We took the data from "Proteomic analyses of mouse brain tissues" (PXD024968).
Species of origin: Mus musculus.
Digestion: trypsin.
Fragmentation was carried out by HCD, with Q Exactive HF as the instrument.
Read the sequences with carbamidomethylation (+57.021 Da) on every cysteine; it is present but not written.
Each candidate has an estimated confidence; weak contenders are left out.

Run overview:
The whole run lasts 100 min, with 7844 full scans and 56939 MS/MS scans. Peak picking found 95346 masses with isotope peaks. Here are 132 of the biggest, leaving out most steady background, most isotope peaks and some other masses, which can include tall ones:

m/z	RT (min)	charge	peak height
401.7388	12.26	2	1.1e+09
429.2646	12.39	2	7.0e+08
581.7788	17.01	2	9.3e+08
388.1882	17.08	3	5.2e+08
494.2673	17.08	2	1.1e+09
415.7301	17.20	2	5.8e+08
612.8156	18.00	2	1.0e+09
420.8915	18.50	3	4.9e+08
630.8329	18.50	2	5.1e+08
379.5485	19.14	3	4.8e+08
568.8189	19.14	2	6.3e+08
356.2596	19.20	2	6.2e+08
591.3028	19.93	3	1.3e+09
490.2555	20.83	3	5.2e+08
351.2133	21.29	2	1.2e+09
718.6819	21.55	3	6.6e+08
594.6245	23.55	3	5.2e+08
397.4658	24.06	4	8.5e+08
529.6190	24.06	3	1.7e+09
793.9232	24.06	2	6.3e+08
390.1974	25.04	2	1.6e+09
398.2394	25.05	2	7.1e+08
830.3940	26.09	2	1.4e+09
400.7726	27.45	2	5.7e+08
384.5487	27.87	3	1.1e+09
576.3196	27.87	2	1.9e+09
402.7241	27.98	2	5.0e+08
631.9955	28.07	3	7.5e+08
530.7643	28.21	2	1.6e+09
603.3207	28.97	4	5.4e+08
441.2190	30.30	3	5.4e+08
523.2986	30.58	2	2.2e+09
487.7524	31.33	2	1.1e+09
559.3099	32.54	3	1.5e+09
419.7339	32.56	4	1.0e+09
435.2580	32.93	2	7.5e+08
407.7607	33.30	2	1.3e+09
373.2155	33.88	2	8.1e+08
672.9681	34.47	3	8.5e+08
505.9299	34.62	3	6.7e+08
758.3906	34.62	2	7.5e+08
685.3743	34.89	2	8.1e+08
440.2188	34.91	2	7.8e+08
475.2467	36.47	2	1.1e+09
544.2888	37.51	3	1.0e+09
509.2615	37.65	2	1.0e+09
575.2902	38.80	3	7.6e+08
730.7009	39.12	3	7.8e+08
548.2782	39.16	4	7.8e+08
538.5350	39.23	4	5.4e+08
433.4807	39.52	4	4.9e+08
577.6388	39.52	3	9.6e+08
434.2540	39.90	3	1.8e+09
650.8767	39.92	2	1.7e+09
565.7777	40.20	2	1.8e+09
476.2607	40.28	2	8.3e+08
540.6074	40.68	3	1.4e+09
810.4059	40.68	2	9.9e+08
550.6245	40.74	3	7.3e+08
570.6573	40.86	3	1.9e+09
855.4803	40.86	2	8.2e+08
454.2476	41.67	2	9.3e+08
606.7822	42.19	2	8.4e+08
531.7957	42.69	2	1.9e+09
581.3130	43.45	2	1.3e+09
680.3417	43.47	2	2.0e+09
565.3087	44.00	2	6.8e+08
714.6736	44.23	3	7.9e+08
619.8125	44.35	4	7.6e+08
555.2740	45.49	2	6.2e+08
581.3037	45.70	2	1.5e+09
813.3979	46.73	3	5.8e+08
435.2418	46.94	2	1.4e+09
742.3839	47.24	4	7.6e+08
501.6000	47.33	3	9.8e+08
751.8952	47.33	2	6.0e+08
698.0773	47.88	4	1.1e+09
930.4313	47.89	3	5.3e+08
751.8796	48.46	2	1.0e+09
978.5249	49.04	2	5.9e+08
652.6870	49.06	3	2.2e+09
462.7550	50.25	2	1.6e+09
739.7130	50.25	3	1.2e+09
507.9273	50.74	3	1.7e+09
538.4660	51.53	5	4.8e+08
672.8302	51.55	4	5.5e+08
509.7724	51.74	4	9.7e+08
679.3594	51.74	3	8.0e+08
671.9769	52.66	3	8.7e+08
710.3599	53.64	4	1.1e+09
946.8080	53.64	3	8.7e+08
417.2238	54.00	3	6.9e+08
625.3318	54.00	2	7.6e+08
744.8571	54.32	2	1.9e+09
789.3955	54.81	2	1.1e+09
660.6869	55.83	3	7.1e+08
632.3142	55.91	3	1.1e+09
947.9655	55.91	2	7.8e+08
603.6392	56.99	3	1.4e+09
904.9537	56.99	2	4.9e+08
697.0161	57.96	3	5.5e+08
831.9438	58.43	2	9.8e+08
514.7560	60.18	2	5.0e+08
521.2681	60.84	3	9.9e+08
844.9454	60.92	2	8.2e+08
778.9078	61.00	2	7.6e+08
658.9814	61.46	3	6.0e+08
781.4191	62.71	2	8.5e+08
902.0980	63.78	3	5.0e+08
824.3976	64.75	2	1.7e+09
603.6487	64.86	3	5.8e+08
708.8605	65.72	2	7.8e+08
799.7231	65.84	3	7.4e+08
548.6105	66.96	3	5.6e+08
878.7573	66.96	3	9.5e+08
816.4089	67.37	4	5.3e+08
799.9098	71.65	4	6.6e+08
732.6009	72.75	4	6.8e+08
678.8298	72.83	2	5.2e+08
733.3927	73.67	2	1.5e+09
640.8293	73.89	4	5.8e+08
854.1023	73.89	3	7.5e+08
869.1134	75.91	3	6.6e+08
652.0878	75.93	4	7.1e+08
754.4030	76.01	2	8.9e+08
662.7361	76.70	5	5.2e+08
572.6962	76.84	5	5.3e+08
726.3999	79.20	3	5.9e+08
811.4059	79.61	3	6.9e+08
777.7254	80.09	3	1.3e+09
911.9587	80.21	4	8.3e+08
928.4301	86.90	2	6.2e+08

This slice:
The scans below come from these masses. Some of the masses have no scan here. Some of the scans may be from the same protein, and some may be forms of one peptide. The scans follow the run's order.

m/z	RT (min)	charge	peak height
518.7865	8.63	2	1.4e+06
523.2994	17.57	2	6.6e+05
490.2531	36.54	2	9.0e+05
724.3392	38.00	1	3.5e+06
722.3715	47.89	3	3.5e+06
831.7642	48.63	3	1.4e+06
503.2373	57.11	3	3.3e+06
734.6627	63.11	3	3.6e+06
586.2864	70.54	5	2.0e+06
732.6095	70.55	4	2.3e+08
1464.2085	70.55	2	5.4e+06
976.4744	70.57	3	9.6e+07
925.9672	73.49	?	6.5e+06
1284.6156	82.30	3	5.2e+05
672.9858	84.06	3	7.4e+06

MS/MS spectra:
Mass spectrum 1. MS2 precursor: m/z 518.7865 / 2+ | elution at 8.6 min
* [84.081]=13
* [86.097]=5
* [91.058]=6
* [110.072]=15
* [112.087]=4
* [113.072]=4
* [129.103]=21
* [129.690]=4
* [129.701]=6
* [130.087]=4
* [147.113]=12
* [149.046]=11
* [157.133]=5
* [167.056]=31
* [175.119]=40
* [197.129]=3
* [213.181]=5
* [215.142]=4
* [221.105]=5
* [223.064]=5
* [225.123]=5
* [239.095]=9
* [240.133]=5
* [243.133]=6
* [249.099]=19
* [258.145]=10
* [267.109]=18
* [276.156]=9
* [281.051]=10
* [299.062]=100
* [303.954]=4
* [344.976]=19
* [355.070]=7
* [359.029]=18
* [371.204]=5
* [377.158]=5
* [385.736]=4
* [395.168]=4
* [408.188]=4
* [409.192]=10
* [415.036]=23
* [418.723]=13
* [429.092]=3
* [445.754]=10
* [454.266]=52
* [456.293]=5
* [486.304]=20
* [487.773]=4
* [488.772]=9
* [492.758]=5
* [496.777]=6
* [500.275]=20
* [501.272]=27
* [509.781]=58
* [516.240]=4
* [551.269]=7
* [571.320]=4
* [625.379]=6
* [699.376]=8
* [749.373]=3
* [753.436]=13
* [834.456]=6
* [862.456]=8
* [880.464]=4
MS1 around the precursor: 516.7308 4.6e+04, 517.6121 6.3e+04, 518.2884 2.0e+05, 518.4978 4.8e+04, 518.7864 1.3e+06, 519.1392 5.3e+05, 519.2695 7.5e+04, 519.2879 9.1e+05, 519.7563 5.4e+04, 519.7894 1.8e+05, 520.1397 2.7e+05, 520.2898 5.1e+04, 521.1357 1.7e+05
Suggested sequence: EHQRPTLR
Confidence in the match: confident
From: Calsequestrin-2 (Casq2, O09161)
Assignments: 175.119 y1, 486.304 y4, 385.736 y6(2+), 454.266 y7(2+), 267.109 b2, 395.168 b3, 551.269 b4, 749.373 b6, 862.456 b7, 625.379 y5-NH3, 753.436 y6-NH3, 445.754 y7-NH3(2+), 249.099 b2-H2O, 377.158 b3-H2O, 834.456 a7, 509.781 p-H2O(2+), 86.097 L/I immonium, 110.072 H immonium, 112.087 R-NH3 immonium

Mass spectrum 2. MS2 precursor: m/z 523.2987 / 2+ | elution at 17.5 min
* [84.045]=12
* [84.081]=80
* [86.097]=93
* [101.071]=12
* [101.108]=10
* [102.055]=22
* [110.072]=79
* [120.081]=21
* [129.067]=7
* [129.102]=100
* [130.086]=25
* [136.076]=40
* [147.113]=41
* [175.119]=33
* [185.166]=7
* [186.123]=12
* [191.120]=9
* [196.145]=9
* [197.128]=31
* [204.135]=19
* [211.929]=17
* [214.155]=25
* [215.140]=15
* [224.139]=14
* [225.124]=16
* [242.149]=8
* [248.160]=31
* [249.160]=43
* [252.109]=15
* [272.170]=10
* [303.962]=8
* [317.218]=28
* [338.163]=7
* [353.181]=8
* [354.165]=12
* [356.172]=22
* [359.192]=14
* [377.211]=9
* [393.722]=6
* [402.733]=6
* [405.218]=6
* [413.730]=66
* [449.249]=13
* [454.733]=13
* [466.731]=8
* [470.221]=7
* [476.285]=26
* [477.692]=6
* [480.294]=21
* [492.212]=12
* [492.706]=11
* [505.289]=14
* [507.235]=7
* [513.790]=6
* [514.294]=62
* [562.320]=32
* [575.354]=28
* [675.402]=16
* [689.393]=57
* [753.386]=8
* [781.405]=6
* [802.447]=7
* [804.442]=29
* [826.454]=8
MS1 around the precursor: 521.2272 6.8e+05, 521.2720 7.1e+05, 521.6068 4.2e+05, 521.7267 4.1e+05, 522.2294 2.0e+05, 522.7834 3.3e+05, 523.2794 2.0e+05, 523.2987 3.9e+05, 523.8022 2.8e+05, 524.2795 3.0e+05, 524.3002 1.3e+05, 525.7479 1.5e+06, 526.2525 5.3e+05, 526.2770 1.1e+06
Suggested sequence: QLELGKETK
Confidence in the match: confident
From: Alpha-1-acid glycoprotein 1 (Orm1, Q60590)
Assignments: 147.113 y1, 248.160 y2, 505.289 y4, 562.320 y5, 675.402 y6, 804.442 y7, 402.733 y7(2+), 242.149 b2, 129.102 y1-H2O, 130.086 y1-NH3, 359.192 y3-H2O, 393.722 y7-H2O(2+), 224.139 b2-H2O, 225.124 b2-NH3, 353.181 b3-H2O, 354.165 b3-NH3, 781.405 b7-NH3, 101.071 a1, 214.155 a2, 514.294 p-H2O(2+), 84.045 E-H2O immonium, 84.081 K-NH3 immonium, 86.097 L/I immonium, 101.108 K immonium, 102.055 E immonium
Likely interfering peptide: FAHNVVTTR [z=2] - 175.119 y1, 356.172 b3, 377.211 y3, 476.285 y4, 575.354 y5, 689.393 y6, 826.454 y7

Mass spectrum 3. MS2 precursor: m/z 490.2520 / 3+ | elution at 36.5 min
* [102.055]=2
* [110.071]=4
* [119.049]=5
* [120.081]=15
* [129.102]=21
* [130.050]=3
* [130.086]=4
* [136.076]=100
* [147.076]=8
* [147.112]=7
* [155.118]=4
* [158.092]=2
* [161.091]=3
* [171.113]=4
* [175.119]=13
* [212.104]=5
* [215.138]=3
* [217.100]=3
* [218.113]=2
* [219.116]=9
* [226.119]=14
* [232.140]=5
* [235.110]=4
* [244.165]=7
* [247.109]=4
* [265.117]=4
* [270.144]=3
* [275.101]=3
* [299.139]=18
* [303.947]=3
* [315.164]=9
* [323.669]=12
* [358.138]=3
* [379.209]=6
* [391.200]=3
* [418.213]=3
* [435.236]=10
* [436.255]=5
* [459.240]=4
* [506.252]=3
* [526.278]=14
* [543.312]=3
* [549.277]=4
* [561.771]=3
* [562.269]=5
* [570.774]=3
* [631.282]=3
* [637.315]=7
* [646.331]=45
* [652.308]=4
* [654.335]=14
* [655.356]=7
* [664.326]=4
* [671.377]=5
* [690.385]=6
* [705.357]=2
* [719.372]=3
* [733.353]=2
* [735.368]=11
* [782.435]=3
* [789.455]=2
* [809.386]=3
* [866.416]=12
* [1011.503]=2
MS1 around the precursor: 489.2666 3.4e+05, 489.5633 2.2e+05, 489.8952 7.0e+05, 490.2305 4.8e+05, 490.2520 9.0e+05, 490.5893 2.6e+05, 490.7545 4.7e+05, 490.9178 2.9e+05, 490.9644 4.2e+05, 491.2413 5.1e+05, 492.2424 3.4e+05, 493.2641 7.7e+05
Suggested sequence: VMEKLGYPNPYR isolated at M+2
Confidence in the match: fairly confident
From: Ferrochelatase, mitochondrial (Fech, P22315)
Assignments: 175.119 y1, 435.236 y3, 549.277 y4, 646.331 y5, 323.669 y5(2+), 866.416 y7, 158.092 y1-NH3, 418.213 y3-NH3, 171.113 int LG, 212.104 int PN, 102.055 E immonium, 136.076 Y immonium

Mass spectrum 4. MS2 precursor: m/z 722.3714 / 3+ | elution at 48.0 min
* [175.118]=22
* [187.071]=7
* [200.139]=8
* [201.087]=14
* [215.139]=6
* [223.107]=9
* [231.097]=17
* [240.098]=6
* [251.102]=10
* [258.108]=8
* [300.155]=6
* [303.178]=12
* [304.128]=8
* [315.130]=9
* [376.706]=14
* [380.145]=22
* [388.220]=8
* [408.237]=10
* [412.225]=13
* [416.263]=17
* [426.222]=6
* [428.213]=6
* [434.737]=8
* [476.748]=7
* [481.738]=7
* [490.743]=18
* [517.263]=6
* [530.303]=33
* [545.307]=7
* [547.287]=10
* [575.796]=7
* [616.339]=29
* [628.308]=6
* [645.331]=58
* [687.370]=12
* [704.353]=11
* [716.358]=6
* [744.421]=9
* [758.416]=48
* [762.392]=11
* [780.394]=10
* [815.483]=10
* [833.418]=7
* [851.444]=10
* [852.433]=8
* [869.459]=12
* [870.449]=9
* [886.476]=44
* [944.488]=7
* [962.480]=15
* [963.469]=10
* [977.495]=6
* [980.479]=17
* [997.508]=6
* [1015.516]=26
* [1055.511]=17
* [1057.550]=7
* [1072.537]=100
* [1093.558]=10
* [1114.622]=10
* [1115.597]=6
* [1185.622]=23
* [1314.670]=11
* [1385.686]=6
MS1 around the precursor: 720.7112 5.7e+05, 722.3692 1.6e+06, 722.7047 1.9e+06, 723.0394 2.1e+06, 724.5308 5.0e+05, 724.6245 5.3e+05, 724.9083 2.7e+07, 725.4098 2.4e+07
Suggested sequence: KKHADS[+27.9949]AAELAEQIDNLQR
Confidence in the match: doubtful
From: Myosin-3 (Myh3, P13541), if the peptide is right
Assignments: 175.118 y1, 303.178 y2, 416.263 y3, 530.303 y4, 645.331 y5, 758.416 y6, 886.476 y7, 1015.516 y8, 575.796 b11(2+), 704.353 b13(2+), 628.308 y5-NH3, 434.737 y7-H2O(2+), 997.508 y8-H2O, 716.358 p-H2O(3+), 240.098 int S[+27.9949]AA-H2O, 258.108 int S[+27.9949]AA

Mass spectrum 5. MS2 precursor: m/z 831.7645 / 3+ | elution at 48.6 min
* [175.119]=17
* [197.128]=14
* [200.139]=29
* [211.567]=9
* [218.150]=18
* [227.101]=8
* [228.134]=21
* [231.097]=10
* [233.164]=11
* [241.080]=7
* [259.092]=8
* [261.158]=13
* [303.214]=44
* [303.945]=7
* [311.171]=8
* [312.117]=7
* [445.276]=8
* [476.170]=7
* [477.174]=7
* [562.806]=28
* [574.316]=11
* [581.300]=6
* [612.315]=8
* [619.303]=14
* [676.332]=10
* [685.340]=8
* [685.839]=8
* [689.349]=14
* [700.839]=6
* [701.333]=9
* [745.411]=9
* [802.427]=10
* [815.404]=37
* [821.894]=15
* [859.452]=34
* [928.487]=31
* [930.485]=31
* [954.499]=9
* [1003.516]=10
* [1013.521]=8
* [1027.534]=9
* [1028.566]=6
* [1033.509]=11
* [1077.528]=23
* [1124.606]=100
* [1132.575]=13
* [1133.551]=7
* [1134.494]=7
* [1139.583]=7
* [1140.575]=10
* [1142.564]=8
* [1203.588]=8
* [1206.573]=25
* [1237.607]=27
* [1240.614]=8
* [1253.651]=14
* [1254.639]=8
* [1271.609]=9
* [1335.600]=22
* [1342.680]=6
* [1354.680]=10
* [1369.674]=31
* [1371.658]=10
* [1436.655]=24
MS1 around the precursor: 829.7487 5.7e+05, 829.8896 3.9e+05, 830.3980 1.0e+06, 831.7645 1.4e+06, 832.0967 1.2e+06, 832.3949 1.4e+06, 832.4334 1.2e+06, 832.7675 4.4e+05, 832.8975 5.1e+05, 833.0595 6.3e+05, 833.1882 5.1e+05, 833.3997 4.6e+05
Suggested sequence: unidentified

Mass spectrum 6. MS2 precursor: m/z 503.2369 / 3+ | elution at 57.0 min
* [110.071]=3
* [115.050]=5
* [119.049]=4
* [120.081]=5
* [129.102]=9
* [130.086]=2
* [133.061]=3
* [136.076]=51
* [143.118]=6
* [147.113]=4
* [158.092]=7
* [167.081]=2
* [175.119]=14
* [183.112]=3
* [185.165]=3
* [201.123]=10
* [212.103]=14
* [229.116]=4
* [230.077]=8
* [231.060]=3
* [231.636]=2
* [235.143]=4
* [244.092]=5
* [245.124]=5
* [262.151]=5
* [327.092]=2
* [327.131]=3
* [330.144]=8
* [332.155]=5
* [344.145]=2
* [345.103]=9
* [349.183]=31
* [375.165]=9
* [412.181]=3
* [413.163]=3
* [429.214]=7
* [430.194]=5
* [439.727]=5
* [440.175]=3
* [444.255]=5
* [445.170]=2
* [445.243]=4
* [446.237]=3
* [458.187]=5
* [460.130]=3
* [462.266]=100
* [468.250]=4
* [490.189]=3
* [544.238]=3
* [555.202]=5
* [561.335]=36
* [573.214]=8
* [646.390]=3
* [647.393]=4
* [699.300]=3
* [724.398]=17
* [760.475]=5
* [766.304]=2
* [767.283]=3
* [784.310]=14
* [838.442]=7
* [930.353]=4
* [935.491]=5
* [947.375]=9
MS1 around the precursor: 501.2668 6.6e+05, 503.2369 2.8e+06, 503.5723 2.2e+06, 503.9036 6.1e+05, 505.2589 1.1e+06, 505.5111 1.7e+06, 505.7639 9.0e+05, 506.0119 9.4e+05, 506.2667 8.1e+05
Suggested sequence: GGDDLDPNYVLSSR
Confidence in the match: confident
From: Creatine kinase M-type (Ckm, P07310) (or a close relative)
Assignments: 175.119 y1, 262.151 y2, 349.183 y3, 462.266 y4, 231.636 y4(2+), 561.335 y5, 724.398 y6, 838.442 y7, 935.491 y8, 468.250 y8(2+), 115.050 b2, 230.077 b3, 345.103 b4, 458.187 b5, 573.214 b6, 784.310 b8, 947.375 b9, 158.092 y1-NH3, 245.124 y2-NH3, 332.155 y3-NH3, 444.255 y4-H2O, 445.243 y4-NH3, 327.092 b4-H2O, 440.175 b5-H2O, 555.202 b6-H2O, 766.304 b8-H2O, 767.283 b8-NH3, 930.353 b9-NH3, 430.194 a5, 183.112 int LS-H2O, 201.123 int LS, 212.103 int PN, 229.116 int DL, 231.060 int DD, 327.131 int DPN, 344.145 int DDL, 375.165 int PNY, 490.189 int DPNY, 136.076 Y immonium

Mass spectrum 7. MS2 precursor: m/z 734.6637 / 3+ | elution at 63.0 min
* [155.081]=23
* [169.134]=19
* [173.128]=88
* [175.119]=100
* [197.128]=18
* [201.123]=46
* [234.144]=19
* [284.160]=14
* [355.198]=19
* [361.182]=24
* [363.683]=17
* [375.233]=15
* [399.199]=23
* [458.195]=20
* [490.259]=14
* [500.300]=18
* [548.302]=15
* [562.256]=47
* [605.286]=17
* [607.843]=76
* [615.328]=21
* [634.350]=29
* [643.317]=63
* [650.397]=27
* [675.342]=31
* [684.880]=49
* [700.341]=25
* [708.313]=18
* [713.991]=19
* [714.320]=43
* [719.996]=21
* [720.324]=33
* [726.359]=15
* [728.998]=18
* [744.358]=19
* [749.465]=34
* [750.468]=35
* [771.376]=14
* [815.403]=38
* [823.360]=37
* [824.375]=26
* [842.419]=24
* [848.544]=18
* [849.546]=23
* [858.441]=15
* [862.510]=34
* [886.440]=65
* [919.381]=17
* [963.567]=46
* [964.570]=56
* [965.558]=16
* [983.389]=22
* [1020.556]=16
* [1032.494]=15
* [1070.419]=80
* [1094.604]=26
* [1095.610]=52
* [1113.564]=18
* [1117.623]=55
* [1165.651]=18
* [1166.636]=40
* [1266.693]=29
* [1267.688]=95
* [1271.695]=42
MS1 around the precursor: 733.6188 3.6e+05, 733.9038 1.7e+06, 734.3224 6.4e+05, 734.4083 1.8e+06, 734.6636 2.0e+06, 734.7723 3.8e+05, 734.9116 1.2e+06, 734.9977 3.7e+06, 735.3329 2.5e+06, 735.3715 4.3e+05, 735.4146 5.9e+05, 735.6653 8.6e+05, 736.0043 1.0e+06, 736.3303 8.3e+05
Suggested sequence: RGTGGVDTAAVGAVFDISNADR + an iron(III) ion in place of three protons (+52.911 Da) (site open)
Confidence in the match: tentative
From: Creatine kinase M-type (Ckm, P07310), if the peptide is right
Assignments: 175.119 y1, 361.182 y3, 562.256 y5, 675.342 y6, 643.317 b7, 744.358 b8, 815.403 b9, 886.440 b10, 1113.564 b13, 458.195 y4-NH3, 726.359 b8-H2O, 363.683 b8-H2O(2+), 399.199 b9-H2O(2+), 858.441 a10, 728.998 p-NH3(3+)

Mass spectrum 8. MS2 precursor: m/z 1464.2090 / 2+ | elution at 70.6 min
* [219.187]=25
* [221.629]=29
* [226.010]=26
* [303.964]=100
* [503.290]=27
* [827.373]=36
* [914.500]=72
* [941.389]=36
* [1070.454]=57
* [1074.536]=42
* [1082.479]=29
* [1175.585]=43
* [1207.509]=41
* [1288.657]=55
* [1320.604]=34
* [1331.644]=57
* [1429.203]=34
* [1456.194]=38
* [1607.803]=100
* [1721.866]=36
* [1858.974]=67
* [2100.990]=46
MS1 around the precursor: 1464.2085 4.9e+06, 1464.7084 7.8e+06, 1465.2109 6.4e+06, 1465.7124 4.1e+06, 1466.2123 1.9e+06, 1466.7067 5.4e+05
Suggested sequence: AGHPFMWNEHLGYVLTCPSNLGTGLR
Confidence in the match: fairly confident
From: Creatine kinase M-type (Ckm, P07310)
Assignments: 503.290 y5, 914.500 y9, 1074.536 y10, 1175.585 y11, 1288.657 y12, 1607.803 y15, 1331.644 y23(2+), 827.373 b7, 1070.454 b9, 1207.509 b10, 1320.604 b11

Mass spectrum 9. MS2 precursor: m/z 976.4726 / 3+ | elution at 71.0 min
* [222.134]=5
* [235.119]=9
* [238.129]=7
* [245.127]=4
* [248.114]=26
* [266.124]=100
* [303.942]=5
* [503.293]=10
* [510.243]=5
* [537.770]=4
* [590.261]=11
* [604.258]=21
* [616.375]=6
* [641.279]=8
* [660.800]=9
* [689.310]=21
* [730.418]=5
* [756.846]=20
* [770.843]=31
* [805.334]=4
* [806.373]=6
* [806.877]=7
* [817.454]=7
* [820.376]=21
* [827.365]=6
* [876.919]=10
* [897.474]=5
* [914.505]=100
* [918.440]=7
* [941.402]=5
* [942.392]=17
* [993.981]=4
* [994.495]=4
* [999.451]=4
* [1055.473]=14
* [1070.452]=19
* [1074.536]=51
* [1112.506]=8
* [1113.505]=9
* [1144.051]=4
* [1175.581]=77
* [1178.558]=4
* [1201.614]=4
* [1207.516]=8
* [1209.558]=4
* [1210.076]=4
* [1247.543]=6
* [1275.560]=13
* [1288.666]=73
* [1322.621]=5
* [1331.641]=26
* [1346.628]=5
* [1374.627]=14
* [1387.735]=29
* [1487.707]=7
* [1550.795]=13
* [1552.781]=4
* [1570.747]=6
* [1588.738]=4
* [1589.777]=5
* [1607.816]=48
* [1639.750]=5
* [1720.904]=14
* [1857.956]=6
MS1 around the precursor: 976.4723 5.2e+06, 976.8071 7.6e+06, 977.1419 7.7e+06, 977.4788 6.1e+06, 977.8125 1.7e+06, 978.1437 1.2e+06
The same neutral mass as scan 8, in a different charge state and at about the same time. The peaks in common include scan 8's b10, y5, y9, y10, y11, y12, y15 and y23(2+).
Suggested sequence: AGHPFMWNEHLGYVLTCPSNLGTGLR
Confidence in the match: confident
From: Creatine kinase M-type (Ckm, P07310)
Assignments: 503.293 y5, 616.375 y6, 730.418 y7, 817.454 y8, 914.505 y9, 1074.536 y10, 537.770 y10(2+), 1175.581 y11, 1288.666 y12, 1387.735 y13, 1550.795 y14, 1607.816 y15, 1720.904 y16, 1857.956 y17, 1331.641 y23(2+), 266.124 b3, 510.243 b5, 641.279 b6, 827.365 b7, 941.402 b8, 1070.452 b9, 1207.516 b10, 604.258 b10(2+), 660.800 b11(2+), 689.310 b12(2+), 770.843 b13(2+), 1639.750 b14, 820.376 b14(2+), 876.919 b15(2+), 897.474 y9-NH3, 248.114 b3-H2O, 918.440 b16-H2O(2+), 238.129 a3, 235.119 int HP, 245.127 int PF, 805.334 int PFMWNE

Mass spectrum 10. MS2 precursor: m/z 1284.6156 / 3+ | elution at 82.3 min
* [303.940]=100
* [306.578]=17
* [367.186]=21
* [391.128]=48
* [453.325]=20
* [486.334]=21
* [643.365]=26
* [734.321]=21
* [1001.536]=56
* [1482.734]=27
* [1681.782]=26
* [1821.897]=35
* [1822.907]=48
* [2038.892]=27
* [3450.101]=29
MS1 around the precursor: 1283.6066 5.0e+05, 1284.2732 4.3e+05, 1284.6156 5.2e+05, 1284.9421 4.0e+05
Suggested sequence: M[+15.9949]NEVGFYEPFMDEPNVIPN[+0.9840]KPYTEEELVEFVK isolated at M+1
Confidence in the match: tentative
Other contenders: M[+15.9949]NEVGFYEPFMDEPNVIPNKPYTEEELVEFVK isolated at M+2 (doubtful)
The extra dalton could be deamidation or an isotope peak.
From: Calsequestrin-2 (Casq2, O09161), if the peptide is right
Assignments under the best match: 1482.734 y12, 1822.907 y15, 391.128 b3

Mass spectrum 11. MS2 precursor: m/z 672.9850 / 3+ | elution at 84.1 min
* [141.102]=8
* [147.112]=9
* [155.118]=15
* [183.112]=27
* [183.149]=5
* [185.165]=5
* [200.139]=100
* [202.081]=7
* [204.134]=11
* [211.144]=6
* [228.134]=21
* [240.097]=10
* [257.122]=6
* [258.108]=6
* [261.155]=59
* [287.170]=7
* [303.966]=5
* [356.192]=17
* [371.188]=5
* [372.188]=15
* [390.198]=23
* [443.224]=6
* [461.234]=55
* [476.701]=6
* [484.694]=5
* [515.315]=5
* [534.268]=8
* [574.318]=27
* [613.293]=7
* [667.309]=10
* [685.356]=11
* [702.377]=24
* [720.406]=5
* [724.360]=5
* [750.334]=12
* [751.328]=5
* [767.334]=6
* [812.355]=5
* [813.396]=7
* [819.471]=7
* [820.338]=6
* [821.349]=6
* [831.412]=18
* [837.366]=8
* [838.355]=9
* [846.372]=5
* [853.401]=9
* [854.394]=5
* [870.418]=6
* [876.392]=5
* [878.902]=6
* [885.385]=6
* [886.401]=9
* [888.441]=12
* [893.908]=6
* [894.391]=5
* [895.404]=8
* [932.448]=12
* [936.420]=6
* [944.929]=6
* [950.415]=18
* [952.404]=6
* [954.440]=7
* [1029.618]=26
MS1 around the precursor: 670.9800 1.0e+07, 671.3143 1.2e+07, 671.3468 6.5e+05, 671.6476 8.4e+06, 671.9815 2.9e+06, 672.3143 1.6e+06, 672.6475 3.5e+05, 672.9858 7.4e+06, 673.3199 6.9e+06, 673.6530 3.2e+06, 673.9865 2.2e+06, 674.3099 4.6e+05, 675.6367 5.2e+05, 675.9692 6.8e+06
Suggested sequence: none found

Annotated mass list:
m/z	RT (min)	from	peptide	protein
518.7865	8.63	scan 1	EHQRPTLR	Casq2
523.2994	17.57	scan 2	QLELGKETK	Orm1
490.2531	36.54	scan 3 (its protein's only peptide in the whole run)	VMEKLGYPNPYR isolated at M+2	Fech (rests on one peptide)
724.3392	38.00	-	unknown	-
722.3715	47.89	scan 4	KKHADS[+27.9949]AAELAEQIDNLQR (only a guess)	Myh3, if the peptide is right
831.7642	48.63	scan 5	unknown	-
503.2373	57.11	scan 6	GGDDLDPNYVLSSR	Ckm (or a close relative)
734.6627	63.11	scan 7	RGTGGVDTAAVGAVFDISNADR, carrying an iron(III) ion in place of three protons (+52.911 Da) at an undetermined site (only a guess)	Ckm, if the peptide is right
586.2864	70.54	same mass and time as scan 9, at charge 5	AGHPFMWNEHLGYVLTCPSNLGTGLR	Ckm
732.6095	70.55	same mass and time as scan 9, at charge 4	AGHPFMWNEHLGYVLTCPSNLGTGLR	Ckm
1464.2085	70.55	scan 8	AGHPFMWNEHLGYVLTCPSNLGTGLR	Ckm
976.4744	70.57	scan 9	AGHPFMWNEHLGYVLTCPSNLGTGLR	Ckm
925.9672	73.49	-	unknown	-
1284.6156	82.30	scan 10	M[+15.9949]NEVGFYEPFMDEPNVIPN[+0.9840]KPYTEEELVEFVK isolated at M+1 (uncertain)	Casq2, if the peptide is right
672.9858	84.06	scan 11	unknown	-

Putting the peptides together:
- Scans 6, 8 and 9: 2 peptides of Creatine kinase M-type (Ckm, P07310). These scans cover residues 117-130 and 267-292 of its 381 residues. 1 of the peptides could also come from a close relative. Scan 7 may belong here too.